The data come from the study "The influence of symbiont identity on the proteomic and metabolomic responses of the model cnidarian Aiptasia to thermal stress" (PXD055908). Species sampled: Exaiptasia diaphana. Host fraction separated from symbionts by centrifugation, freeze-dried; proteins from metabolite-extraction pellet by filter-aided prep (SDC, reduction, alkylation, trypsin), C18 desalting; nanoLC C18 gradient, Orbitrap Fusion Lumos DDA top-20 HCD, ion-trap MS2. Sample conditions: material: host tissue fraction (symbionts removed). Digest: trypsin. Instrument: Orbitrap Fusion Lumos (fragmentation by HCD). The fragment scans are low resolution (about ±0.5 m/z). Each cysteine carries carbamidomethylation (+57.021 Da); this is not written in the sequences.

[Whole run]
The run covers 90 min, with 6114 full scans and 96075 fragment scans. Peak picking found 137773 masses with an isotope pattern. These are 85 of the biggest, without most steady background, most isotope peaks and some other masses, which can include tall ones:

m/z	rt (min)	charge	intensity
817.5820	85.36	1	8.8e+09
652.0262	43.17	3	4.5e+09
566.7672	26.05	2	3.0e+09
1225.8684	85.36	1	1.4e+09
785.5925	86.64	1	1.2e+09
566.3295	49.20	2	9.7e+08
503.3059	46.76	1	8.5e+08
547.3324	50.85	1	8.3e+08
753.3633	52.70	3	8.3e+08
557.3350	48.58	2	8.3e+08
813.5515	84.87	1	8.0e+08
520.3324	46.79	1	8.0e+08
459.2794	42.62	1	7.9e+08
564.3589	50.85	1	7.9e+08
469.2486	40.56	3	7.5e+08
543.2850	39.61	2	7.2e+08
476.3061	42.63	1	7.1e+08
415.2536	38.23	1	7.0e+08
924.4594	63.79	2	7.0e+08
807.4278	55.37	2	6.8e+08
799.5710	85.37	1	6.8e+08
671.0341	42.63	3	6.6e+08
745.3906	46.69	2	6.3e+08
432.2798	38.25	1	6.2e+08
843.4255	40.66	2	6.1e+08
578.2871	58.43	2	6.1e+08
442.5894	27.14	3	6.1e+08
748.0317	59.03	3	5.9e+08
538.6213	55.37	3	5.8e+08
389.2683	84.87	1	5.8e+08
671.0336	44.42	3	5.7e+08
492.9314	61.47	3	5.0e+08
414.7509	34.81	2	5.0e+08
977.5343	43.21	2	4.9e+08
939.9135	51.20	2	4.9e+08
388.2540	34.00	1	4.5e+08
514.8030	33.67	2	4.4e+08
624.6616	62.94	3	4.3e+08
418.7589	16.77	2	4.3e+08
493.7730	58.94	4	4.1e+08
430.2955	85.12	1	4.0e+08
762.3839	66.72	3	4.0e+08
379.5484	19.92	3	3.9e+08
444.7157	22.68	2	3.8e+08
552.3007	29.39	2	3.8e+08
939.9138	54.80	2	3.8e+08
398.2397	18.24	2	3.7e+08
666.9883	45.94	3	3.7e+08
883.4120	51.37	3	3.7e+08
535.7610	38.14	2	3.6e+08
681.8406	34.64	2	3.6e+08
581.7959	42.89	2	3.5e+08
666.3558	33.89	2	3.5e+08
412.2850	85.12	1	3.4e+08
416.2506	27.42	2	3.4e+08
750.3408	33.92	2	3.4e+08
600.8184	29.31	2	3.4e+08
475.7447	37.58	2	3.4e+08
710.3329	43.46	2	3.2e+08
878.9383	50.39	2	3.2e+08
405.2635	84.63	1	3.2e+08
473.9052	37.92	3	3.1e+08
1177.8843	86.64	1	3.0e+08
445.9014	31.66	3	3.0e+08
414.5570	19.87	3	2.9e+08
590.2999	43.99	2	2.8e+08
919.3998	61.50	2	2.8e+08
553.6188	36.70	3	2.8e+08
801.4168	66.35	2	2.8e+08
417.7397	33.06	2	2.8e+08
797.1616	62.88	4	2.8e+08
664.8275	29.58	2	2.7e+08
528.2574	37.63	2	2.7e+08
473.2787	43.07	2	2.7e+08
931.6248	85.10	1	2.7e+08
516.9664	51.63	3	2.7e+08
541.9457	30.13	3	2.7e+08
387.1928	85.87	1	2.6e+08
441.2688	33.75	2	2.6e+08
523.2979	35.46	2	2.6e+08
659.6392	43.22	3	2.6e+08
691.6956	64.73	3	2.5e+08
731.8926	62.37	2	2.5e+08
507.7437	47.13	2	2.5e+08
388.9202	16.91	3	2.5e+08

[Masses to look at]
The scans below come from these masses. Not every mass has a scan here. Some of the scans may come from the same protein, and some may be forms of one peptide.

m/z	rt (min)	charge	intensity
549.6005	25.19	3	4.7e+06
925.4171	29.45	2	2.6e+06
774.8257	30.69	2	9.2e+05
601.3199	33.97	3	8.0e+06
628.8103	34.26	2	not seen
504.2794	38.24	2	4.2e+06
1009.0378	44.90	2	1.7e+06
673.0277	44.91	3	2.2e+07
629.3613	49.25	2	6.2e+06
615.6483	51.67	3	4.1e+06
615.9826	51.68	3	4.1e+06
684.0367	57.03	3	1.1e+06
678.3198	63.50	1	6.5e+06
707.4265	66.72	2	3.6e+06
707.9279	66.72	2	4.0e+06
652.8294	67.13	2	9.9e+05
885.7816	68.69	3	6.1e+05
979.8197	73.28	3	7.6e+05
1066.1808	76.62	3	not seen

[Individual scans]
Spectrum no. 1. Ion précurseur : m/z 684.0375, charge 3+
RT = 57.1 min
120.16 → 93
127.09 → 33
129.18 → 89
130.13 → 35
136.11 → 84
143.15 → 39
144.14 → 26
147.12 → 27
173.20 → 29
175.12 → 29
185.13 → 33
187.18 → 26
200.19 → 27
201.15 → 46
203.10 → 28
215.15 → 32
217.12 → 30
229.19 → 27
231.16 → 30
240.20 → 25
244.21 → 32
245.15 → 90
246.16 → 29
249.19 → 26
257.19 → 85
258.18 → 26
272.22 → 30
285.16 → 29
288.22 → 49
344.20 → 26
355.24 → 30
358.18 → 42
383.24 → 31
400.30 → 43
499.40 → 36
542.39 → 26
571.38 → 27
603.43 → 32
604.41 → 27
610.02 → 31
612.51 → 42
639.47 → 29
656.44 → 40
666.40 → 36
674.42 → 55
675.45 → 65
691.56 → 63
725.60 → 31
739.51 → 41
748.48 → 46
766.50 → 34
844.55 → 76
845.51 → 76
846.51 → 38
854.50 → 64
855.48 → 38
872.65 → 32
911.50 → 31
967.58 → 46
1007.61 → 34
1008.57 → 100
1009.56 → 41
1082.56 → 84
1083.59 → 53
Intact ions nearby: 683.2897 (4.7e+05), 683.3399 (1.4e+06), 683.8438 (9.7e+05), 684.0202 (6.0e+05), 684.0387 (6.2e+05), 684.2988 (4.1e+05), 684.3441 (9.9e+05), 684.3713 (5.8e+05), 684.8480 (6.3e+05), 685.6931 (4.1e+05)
Likeliest peptide: TEGPANVYSSTAFLLVKPR
Assignment confidence: 0.99
Source protein: FYVE-type domain-containing protein (A0A913WWA4)
What each peak is: 120.16 (imm F), 136.11 (imm Y), 175.12 (y1+), 203.10 (a2+), 231.16 (b2+), 272.22 (y2+), 288.22 (b3+), 400.30 (y3+), 499.40 (y4+), 542.39 (a6+), 610.02 (y11++), 612.51 (y5+), 691.56 (y12++), 725.60 (y6+), 872.65 (y7+)

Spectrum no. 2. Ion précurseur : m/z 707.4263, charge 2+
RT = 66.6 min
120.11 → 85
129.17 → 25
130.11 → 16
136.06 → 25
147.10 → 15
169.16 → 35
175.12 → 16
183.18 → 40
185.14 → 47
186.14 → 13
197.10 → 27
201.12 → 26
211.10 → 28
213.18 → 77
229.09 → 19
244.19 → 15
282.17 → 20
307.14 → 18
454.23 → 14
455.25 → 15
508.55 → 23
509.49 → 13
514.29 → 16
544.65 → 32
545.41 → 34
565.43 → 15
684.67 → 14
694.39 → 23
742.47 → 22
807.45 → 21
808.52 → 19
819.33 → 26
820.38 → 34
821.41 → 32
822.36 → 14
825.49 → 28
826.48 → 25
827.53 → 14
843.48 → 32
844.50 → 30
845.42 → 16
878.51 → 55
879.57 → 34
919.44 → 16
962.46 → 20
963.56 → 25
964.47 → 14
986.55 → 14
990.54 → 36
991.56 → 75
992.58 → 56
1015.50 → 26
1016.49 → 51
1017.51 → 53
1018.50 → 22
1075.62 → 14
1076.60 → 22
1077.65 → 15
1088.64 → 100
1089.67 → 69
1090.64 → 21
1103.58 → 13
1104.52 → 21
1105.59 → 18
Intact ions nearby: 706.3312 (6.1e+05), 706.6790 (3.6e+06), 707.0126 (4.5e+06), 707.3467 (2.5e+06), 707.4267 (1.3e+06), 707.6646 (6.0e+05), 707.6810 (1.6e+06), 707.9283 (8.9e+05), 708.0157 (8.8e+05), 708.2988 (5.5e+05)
Likeliest peptide: VLLPLALEYNLR
Assignment confidence: 0.99
Source protein: Chondroitin sulfate ABC exolyase (A0A913WSX3)
What each peak is: 136.06 (imm Y), 175.12 (y1+), 185.14 (a2+), 213.18 (b2+), 508.55 (a5+), 565.43 (y4+), 694.39 (y5+), 807.45 (y6+), 878.51 (y7+), 879.57 (y7+ isotope), 991.56 (y8+), 992.58 (y8+ isotope), 1088.64 (y9+), 1089.67 (y9+ isotope)

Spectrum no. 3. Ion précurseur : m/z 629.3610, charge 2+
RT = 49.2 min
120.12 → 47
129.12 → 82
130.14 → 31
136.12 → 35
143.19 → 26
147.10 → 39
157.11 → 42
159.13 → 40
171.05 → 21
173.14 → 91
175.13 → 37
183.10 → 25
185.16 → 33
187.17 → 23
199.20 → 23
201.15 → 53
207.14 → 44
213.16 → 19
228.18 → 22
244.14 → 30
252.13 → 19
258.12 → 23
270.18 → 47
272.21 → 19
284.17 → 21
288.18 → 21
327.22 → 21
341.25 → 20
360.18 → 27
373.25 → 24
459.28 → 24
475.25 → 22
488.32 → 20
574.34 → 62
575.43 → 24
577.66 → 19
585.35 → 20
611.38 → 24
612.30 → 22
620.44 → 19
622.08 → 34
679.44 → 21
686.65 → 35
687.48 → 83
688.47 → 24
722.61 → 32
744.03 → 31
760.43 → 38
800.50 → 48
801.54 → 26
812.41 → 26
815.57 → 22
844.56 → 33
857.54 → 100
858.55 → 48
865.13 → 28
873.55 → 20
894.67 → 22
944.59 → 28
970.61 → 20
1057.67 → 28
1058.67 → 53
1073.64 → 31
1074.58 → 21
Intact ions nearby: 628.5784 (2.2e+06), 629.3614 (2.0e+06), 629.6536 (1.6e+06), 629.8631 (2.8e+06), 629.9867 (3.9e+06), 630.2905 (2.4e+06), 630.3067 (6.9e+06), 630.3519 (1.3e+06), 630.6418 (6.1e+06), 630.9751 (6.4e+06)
Likeliest peptide: LSSLGLIVDNAR
Assignment confidence: 0.99
Source protein: Uncharacterized protein (A0A913X8M2)
What each peak is: 157.11 (y1-H2O+), 173.14 (a2+), 175.13 (y1+), 183.10 (b2-H2O+), 201.15 (b2+), 228.18 (y2-H2O+), 270.18 (b3-H2O+), 288.18 (b3+), 360.18 (y3+), 373.25 (a4+), 475.25 (y4+), 574.34 (y5+), 575.43 (y5+ isotope), 620.44 (prec-H2O++), 687.48 (y6+), 688.47 (y6+ isotope), 800.50 (y7+), 801.54 (y7+ isotope), 857.54 (y8+), 858.55 (y8+ isotope), 970.61 (y9+), 1057.67 (y10+)

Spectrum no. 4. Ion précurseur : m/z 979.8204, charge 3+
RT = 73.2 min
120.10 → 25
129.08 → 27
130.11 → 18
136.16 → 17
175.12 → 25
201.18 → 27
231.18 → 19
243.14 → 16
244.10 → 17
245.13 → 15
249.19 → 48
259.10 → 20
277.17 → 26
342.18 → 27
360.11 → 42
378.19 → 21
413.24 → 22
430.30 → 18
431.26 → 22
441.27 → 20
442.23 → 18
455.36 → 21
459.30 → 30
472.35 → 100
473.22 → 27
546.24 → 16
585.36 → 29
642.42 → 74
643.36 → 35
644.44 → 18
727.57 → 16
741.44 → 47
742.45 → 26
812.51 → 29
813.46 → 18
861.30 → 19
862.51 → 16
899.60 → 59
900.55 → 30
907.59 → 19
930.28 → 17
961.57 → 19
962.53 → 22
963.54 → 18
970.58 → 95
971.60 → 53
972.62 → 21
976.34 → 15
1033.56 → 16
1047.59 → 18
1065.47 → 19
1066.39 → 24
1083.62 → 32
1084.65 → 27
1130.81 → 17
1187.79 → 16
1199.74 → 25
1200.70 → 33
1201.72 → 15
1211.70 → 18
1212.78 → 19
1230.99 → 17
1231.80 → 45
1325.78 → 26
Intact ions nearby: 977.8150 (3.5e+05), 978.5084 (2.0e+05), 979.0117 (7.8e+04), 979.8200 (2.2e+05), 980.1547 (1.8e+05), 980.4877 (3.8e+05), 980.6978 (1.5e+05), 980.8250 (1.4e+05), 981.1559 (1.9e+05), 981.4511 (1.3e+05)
Likeliest peptide: EFTVSDEATVEEFKNQIASAVGIPAER
Assignment confidence: 0.99
Source protein: Large proline-rich protein BAG6 (A0A913XW00)
What each peak is: 120.10 (imm F), 175.12 (y1+), 249.19 (a2+), 259.10 (b2-H2O+), 277.17 (b2+), 360.11 (b3-H2O+), 378.19 (b3+), 459.30 (b4-H2O+), 472.35 (y4+), 473.22 (y4+ isotope), 546.24 (b5-H2O+), 585.36 (y5+), 642.42 (y6+), 643.36 (y6+ isotope), 727.57 (y14++), 741.44 (y7+), 742.45 (y7+ isotope), 812.51 (y8+), 813.46 (y8+ isotope), 899.60 (y9+), 900.55 (y9+ isotope), 930.28 (y17++), 962.53 (b9-H2O+), 970.58 (y10+), 971.60 (y10+ isotope), 1065.47 (y20++), 1083.62 (y11+), 1084.65 (y11+ isotope), 1187.79 (y22++), 1211.70 (y12+), 1325.78 (y13+)

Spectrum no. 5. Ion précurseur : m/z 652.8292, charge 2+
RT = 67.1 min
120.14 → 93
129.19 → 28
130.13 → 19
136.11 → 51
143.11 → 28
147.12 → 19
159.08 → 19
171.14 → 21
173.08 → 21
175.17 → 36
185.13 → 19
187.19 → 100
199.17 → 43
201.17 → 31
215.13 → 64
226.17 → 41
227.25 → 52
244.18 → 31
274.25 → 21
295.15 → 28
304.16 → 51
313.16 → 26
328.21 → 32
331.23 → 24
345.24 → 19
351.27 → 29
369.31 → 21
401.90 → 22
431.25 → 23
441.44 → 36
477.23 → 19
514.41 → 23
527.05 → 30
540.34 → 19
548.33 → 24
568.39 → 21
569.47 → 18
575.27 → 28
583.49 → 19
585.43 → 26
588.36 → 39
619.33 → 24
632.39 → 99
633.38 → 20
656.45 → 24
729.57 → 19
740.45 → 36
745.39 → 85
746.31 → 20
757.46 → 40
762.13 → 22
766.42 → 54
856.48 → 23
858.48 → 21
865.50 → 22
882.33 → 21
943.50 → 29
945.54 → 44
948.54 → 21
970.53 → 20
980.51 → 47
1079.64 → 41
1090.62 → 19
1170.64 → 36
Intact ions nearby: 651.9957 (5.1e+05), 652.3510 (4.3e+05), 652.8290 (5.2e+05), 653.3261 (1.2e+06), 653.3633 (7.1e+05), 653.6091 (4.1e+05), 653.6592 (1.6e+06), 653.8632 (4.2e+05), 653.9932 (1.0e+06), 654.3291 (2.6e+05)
Likeliest peptide: DVFSVTAAYFGK
Assignment confidence: 0.99
Source protein: Uncharacterized protein (A0A913XIC3)
What each peak is: 120.14 (imm F), 129.19 (y1-H2O+), 136.11 (imm Y), 147.12 (y1+), 187.19 (a2+), 215.13 (b2+), 351.27 (y3+), 431.25 (b4-H2O+), 514.41 (y4+), 548.33 (b5+), 568.39 (y5-NH3+), 585.43 (y5+), 656.45 (y6+), 757.46 (y7+), 856.48 (y8+), 943.50 (y9+), 1090.62 (y10+)

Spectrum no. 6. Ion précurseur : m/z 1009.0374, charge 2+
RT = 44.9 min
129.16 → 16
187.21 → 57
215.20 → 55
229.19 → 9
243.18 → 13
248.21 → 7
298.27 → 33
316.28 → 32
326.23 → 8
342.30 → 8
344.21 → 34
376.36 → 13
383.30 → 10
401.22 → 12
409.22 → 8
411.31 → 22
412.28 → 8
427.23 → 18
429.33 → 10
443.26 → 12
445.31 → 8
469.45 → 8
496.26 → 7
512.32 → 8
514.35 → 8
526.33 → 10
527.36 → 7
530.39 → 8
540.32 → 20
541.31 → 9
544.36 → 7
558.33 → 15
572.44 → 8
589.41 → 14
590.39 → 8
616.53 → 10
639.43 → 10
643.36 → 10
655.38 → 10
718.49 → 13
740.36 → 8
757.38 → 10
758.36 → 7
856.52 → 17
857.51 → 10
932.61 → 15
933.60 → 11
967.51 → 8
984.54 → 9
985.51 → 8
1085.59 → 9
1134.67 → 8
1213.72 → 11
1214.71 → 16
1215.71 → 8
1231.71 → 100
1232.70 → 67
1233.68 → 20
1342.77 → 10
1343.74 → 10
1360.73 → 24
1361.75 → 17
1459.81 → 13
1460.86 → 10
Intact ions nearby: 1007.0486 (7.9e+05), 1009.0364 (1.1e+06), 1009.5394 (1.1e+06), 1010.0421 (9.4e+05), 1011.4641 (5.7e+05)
Likeliest peptide: TITLEVEPSDTIENVKTK
Assignment confidence: 0.99
Source protein: Ubiquitin-like domain-containing protein (A0A913XX16)
What each peak is: 129.16 (y1-H2O+), 187.21 (a2+), 215.20 (b2+), 248.21 (y2+), 298.27 (b3-H2O+), 316.28 (b3+), 376.36 (y3+), 411.31 (b4-H2O+), 429.33 (b4+), 530.39 (a5+), 540.32 (b5-H2O+), 541.31 (b5-H2O+ isotope), 558.33 (b5+), 572.44 (y5-NH3+), 589.41 (y5+), 616.53 (y11++), 639.43 (b6-H2O+), 718.49 (y6+), 932.61 (y8+), 933.60 (y8+ isotope), 1085.59 (b10+), 1134.67 (y10+), 1213.72 (y11-H2O+), 1214.71 (y11-NH3+), 1215.71 (y11-NH3+ isotope), 1231.71 (y11+), 1232.70 (y11+ isotope), 1342.77 (y12-H2O+), 1360.73 (y12+), 1361.75 (y12+ isotope), 1459.81 (y13+), 1460.86 (y13+ isotope)

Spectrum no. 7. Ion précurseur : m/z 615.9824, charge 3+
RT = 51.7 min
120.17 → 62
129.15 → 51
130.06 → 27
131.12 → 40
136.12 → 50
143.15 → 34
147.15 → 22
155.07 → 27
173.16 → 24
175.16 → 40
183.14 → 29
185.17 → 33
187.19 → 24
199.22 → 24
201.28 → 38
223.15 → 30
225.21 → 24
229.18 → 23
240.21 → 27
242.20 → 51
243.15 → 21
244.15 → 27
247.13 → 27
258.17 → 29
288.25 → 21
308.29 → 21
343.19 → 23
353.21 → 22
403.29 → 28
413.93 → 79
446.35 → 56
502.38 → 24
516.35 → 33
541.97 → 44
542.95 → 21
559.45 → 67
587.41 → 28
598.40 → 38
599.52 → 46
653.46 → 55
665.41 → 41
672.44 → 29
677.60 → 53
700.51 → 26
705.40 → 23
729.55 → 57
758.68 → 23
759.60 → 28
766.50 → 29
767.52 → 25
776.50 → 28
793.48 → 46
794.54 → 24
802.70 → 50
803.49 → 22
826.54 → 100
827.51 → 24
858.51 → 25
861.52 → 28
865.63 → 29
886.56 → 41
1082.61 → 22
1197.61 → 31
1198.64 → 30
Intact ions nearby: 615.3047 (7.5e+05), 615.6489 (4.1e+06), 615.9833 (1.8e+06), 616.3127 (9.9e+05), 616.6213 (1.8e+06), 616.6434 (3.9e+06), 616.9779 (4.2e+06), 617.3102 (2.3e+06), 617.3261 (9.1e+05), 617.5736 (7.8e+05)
Likeliest peptide: LQSYGVDGCVIHLVER via the M+1 peak
Assignment confidence: 0.99
Source protein: Large proline-rich protein BAG6 (A0A913XW00)
What each peak is: 136.12 (imm Y), 175.16 (y1+), 225.21 (b2-NH3+), 242.20 (b2+), 403.29 (y3+), 516.35 (y4+), 541.97 (y9++), 599.52 (y10++), 653.46 (y5+), 665.41 (b12++), 677.60 (y12++), 766.50 (y6+), 802.70 (y14++), 865.63 (y7+), 1082.61 (y9+), 1197.61 (y10+)

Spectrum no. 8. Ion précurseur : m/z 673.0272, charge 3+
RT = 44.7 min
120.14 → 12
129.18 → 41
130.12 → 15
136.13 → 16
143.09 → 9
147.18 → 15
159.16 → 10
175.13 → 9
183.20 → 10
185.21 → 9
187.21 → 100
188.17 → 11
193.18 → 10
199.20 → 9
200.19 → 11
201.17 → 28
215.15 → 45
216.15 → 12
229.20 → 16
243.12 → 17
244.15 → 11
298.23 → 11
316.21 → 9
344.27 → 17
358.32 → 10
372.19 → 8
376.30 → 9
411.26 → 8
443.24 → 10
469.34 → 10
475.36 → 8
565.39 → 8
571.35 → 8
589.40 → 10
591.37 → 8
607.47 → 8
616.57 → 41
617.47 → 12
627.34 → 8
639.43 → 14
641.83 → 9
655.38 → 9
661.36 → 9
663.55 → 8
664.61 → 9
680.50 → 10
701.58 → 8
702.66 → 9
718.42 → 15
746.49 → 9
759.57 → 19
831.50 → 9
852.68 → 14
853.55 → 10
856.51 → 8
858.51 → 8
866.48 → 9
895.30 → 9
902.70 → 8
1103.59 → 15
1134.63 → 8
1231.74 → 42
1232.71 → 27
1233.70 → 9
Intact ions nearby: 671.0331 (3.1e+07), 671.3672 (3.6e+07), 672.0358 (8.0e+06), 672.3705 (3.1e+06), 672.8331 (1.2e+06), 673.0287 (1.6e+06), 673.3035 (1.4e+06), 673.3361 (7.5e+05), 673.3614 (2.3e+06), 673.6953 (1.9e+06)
The same neutral mass as scan 6, at another charge and at about the same time. The peaks in common include that scan's b2+, b3+, y3+, y5+, y6+, y10+, y11+ and y11++.
Likeliest peptide: TITLEVEPSDTIENVKTK
Assignment confidence: 0.99
Source protein: Ubiquitin-like domain-containing protein (A0A913XX16)
What each peak is: 129.18 (y1-H2O+), 147.18 (y1+), 187.21 (a2+), 215.15 (b2+), 298.23 (b3-H2O+), 316.21 (b3+), 358.32 (y3-H2O+), 376.30 (y3+), 475.36 (y4+), 571.35 (y5-H2O+), 589.40 (y5+), 616.57 (y11++), 639.43 (b6-H2O+ or y17+++), 701.58 (y6-NH3+), 718.42 (y6+), 831.50 (y7+), 1134.63 (y10+), 1231.74 (y11+), 1232.71 (y11+ isotope)

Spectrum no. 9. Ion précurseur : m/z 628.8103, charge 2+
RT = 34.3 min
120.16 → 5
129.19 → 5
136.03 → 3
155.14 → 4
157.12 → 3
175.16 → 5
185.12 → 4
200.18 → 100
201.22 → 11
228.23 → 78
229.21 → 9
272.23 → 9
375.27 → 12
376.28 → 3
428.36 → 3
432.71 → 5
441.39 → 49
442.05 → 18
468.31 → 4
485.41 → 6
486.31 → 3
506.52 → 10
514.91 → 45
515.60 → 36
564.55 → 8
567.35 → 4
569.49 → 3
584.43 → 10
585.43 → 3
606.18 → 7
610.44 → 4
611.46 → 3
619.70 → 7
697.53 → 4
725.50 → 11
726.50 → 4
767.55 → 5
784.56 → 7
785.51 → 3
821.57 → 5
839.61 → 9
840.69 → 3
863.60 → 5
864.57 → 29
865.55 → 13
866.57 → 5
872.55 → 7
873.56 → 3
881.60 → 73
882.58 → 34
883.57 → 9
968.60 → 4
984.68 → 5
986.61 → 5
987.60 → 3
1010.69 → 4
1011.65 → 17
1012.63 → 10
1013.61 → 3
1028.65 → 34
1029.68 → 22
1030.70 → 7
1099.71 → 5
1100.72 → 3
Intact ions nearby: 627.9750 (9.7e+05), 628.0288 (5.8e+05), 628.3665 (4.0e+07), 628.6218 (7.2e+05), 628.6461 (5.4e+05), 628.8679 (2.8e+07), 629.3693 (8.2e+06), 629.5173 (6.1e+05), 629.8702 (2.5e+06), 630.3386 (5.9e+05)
Likeliest peptide: no reliable match

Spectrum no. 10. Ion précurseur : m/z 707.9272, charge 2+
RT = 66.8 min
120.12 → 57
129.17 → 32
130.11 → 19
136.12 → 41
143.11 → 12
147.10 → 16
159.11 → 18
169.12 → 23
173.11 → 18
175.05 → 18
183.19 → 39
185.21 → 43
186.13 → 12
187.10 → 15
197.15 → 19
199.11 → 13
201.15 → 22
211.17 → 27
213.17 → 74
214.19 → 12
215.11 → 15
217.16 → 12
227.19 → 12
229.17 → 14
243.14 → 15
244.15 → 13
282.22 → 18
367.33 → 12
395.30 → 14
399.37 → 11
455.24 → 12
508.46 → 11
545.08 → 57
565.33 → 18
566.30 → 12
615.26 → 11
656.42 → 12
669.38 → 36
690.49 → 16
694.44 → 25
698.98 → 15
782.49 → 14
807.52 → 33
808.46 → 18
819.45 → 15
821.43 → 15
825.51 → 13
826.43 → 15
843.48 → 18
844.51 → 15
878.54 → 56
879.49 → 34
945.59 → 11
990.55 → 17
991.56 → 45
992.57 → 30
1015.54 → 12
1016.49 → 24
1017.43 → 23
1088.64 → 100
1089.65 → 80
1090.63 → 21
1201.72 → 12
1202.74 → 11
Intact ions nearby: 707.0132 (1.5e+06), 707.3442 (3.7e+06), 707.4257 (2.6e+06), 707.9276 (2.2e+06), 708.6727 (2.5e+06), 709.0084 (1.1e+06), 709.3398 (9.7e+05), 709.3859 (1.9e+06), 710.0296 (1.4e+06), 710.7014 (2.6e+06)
Likeliest peptide: VLLPLALEYNLR via the M+1 peak
Assignment confidence: 0.99
Source protein: Chondroitin sulfate ABC exolyase (A0A913WSX3)
What each peak is: 136.12 (imm Y), 175.05 (y1+), 185.21 (a2+), 213.17 (b2+), 395.30 (a4+), 508.46 (a5+), 545.08 (y9++), 565.33 (y4+), 694.44 (y5+), 807.52 (y6+), 808.46 (y6+ isotope), 878.54 (y7+), 879.49 (y7+ isotope), 991.56 (y8+), 992.57 (y8+ isotope), 1088.64 (y9+), 1089.65 (y9+ isotope), 1201.72 (y10+), 1202.74 (y10+ isotope)

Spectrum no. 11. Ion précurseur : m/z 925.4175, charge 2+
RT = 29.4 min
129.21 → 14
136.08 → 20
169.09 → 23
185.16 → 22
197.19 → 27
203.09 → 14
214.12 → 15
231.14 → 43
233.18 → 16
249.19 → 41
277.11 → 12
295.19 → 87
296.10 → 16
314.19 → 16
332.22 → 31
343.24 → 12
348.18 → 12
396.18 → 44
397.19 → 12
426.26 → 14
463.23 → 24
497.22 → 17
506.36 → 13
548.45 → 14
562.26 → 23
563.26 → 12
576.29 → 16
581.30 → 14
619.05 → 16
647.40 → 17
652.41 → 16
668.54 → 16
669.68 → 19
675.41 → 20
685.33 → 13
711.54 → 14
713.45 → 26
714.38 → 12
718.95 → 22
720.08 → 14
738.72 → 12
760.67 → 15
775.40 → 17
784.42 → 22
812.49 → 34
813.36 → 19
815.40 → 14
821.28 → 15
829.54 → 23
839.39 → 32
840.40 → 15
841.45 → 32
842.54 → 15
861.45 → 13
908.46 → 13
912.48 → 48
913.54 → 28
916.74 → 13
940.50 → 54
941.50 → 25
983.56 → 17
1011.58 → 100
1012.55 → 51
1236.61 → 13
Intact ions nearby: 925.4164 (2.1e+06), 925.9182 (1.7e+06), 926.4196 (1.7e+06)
Likeliest peptide: unassigned

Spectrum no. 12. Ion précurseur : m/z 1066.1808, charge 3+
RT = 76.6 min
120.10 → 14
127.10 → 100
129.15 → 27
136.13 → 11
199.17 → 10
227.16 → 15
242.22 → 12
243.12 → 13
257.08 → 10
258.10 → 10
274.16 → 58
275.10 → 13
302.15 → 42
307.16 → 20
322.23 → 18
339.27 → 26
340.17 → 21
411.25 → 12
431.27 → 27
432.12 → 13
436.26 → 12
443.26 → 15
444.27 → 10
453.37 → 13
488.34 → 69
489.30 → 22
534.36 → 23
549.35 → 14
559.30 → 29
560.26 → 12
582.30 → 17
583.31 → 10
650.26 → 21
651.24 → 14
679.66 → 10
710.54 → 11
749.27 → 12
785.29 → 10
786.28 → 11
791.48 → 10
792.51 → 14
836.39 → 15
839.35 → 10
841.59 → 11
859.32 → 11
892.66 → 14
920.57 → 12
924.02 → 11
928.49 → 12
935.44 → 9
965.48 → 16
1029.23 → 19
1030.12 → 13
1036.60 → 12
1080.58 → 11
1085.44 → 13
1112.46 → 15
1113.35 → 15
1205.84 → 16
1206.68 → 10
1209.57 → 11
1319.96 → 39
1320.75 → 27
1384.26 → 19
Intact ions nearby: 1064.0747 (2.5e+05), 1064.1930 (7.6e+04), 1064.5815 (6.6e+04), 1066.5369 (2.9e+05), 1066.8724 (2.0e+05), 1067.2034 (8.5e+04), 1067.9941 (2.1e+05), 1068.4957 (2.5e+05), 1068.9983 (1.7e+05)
Likeliest peptide: no confident match

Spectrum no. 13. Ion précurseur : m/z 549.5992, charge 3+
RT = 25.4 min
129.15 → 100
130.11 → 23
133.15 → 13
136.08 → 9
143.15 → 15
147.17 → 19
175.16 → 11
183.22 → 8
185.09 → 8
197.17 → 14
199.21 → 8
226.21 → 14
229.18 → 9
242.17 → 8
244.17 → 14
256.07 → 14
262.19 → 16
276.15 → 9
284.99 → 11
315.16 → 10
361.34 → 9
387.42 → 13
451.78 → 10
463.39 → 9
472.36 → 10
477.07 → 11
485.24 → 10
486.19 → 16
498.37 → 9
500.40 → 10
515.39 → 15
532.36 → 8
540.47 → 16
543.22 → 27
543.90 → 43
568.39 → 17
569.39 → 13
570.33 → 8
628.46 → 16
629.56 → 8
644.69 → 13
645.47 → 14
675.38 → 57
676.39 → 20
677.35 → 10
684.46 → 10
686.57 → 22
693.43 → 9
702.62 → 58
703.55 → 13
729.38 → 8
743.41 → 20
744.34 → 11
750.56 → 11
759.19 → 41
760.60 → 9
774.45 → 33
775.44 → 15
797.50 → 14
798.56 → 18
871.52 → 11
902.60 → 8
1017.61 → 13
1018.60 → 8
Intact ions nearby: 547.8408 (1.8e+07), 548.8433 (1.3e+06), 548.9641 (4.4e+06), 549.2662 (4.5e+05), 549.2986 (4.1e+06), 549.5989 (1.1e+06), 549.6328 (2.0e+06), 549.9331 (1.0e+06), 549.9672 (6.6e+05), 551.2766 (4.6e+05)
Likeliest peptide: ALCGILSSTNESHEK via the M+1 peak
Assignment confidence: 0.99
Source protein: FYVE-type domain-containing protein (A0A913WWA4)
What each peak is: 129.15 (y1-H2O+), 147.17 (y1+), 185.09 (b2+), 276.15 (y2+), 500.40 (y4+), 515.39 (b5+), 628.46 (b6+), 743.41 (y6+), 744.34 (y6+ isotope), 750.56 (b14++), 1017.61 (b10+)

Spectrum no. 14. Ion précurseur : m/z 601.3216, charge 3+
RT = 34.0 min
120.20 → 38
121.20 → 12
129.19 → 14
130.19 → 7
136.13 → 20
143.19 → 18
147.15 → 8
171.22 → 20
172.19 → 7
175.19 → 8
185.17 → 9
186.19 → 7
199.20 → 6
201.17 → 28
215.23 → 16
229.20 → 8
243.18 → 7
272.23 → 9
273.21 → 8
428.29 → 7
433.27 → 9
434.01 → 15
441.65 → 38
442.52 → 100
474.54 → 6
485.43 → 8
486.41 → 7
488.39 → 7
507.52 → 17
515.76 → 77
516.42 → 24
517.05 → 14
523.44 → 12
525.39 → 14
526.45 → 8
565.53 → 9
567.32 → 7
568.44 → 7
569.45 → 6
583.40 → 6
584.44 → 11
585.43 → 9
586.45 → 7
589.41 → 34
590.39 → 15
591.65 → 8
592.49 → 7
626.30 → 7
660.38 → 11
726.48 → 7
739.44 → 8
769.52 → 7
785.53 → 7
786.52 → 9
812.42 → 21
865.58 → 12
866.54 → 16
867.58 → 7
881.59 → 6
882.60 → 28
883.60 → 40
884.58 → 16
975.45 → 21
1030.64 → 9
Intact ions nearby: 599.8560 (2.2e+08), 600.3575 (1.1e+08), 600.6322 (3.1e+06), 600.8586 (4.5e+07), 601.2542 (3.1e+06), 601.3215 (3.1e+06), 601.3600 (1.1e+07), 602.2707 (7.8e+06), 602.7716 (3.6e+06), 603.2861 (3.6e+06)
Likeliest peptide: unknown

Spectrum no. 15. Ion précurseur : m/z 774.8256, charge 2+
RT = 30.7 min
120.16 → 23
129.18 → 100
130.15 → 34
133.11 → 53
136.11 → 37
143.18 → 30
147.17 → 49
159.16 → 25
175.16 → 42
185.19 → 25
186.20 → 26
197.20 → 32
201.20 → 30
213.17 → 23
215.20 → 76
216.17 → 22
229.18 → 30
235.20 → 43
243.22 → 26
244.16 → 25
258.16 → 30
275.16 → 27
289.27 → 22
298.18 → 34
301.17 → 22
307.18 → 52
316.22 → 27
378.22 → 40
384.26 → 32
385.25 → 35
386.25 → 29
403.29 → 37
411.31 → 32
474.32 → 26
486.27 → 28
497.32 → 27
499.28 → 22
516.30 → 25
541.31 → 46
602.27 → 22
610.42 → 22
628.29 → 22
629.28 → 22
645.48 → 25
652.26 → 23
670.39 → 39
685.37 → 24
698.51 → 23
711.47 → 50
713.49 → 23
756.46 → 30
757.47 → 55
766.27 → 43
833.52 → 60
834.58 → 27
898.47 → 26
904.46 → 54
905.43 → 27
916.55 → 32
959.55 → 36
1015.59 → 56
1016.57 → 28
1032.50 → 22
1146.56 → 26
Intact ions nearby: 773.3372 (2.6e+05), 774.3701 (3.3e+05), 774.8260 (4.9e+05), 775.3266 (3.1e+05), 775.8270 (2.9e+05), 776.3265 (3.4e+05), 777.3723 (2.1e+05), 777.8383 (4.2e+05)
Likeliest peptide: EICNQAYEYACK
Assignment confidence: 0.99
Source protein: ADP-ribosylglycohydrolase (A0A913XZD8)
What each peak is: 129.18 (y1-H2O+), 136.11 (imm Y), 147.17 (y1+), 215.20 (a2+), 243.22 (b2+), 289.27 (y2-H2O+), 307.18 (y2+), 378.22 (y3+), 385.25 (b3-H2O+), 403.29 (b3+), 499.28 (b4-H2O+), 541.31 (y4+), 628.29 (b5-NH3+), 645.48 (b5+), 652.26 (y5-H2O+), 670.39 (y5+), 766.27 (prec-H2O++), 833.52 (y6+), 834.58 (y6+ isotope), 904.46 (y7+), 905.43 (y7+ isotope), 1032.50 (y8+), 1146.56 (y9+)

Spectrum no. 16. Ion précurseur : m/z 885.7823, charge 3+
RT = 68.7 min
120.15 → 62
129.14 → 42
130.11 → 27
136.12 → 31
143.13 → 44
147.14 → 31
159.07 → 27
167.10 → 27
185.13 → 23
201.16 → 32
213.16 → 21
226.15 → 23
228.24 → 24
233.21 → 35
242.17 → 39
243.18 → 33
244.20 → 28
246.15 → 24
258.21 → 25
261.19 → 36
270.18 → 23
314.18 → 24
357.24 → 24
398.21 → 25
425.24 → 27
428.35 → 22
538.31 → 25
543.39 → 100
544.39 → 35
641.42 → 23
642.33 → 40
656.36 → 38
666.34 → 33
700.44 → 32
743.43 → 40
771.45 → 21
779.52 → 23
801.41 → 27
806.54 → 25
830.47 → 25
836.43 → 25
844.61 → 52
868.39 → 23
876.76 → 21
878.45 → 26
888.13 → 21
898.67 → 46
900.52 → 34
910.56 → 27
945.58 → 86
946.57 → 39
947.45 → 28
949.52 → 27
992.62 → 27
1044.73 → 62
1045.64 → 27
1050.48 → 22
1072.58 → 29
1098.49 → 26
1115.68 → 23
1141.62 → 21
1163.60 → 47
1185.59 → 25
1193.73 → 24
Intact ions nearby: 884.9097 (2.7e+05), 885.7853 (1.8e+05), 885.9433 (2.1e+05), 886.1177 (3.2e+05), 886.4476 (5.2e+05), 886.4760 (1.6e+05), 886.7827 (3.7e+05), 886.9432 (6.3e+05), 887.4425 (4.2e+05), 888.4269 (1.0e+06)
Likeliest peptide: FLANTYCSDLLNQAVTTSLPAVEK
Assignment confidence: 0.90
Source protein: Chondroitin sulfate ABC exolyase (A0A913WSX3)
What each peak is: 120.15 (imm F), 129.14 (y1-H2O+), 136.12 (imm Y), 147.14 (y1+), 233.21 (a2+), 258.21 (y2-H2O+), 261.19 (b2+), 314.18 (b3-H2O+), 357.24 (y3-H2O+), 428.35 (b4-H2O+ or y4-H2O+), 543.39 (y5+), 544.39 (y5+ isotope), 656.36 (y6+), 743.43 (y7+), 806.54 (b14++), 844.61 (y8+), 945.58 (y9+), 946.57 (y9+ isotope), 1044.73 (y10+), 1045.64 (y10+ isotope), 1072.58 (b9+), 1115.68 (y11+), 1185.59 (b10+)

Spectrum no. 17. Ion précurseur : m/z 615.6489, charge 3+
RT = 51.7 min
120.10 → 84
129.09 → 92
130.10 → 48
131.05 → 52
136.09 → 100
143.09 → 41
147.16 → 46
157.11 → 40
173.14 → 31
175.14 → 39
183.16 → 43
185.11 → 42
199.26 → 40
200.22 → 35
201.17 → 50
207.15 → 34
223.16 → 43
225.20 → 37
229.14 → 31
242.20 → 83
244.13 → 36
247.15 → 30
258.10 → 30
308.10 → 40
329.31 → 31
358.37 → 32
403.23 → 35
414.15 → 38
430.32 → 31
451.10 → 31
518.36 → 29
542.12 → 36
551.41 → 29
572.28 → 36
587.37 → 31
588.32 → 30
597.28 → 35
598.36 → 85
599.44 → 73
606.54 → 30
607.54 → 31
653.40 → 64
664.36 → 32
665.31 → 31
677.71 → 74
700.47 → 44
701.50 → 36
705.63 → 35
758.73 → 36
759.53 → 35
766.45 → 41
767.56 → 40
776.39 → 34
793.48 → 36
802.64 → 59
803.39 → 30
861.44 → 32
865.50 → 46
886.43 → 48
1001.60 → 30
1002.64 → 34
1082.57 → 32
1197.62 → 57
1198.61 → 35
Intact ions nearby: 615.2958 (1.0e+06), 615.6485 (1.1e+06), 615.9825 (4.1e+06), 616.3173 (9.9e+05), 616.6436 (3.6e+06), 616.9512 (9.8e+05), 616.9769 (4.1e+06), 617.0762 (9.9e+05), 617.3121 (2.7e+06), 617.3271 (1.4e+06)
Likeliest peptide: LQSYGVDGCVIHLVER
Assignment confidence: 0.99
Source protein: Large proline-rich protein BAG6 (A0A913XW00)
What each peak is: 136.09 (imm Y), 157.11 (y1-H2O+), 175.14 (y1+), 242.20 (b2+), 403.23 (y3+), 542.12 (y9++), 597.28 (b11++), 653.40 (y5+), 677.71 (y12++), 766.45 (y6+), 802.64 (y14++), 865.50 (y7+), 1082.57 (y9+), 1197.62 (y10+), 1198.61 (y10+ isotope)

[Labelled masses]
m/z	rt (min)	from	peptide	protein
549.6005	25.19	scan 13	ALCGILSSTNESHEK via the M+1 peak	FYVE-type domain-containing protein (A0A913WWA4)
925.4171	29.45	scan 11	unlabelled	-
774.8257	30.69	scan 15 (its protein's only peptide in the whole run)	EICNQAYEYACK	ADP-ribosylglycohydrolase (A0A913XZD8) (rests on one peptide)
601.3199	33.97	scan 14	unlabelled	-
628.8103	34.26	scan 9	unlabelled	-
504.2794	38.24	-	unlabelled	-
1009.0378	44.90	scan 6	TITLEVEPSDTIENVKTK	Ubiquitin-like domain-containing protein (A0A913XX16)
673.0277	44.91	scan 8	TITLEVEPSDTIENVKTK	Ubiquitin-like domain-containing protein (A0A913XX16)
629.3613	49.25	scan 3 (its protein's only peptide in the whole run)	LSSLGLIVDNAR	Uncharacterized protein (A0A913X8M2) (rests on one peptide)
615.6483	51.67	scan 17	LQSYGVDGCVIHLVER	Large proline-rich protein BAG6 (A0A913XW00)
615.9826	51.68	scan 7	LQSYGVDGCVIHLVER via the M+1 peak	Large proline-rich protein BAG6 (A0A913XW00)
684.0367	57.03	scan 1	TEGPANVYSSTAFLLVKPR	FYVE-type domain-containing protein (A0A913WWA4)
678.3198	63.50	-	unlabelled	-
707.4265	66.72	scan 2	VLLPLALEYNLR	Chondroitin sulfate ABC exolyase (A0A913WSX3)
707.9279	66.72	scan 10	VLLPLALEYNLR via the M+1 peak	Chondroitin sulfate ABC exolyase (A0A913WSX3)
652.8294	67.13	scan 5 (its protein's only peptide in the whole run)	DVFSVTAAYFGK	Uncharacterized protein (A0A913XIC3) (rests on one peptide)
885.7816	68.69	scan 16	FLANTYCSDLLNQAVTTSLPAVEK	Chondroitin sulfate ABC exolyase (A0A913WSX3)
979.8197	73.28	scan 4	EFTVSDEATVEEFKNQIASAVGIPAER	Large proline-rich protein BAG6 (A0A913XW00)
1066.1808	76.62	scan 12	unlabelled	-

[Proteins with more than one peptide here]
- Scans 1 and 13: 2 peptides of FYVE-type domain-containing protein (A0A913WWA4). These scans cover residues 20-38 and 184-198 of its 468 residues.
- Scans 2, 10 and 16: 2 peptides of Chondroitin sulfate ABC exolyase (A0A913WSX3). These scans cover residues 386-397 and 405-428 of its 1300 residues.
- Scans 4, 7 and 17: 2 peptides of Large proline-rich protein BAG6 (A0A913XW00). These scans cover residues 16-42 and 58-73 of its 1070 residues.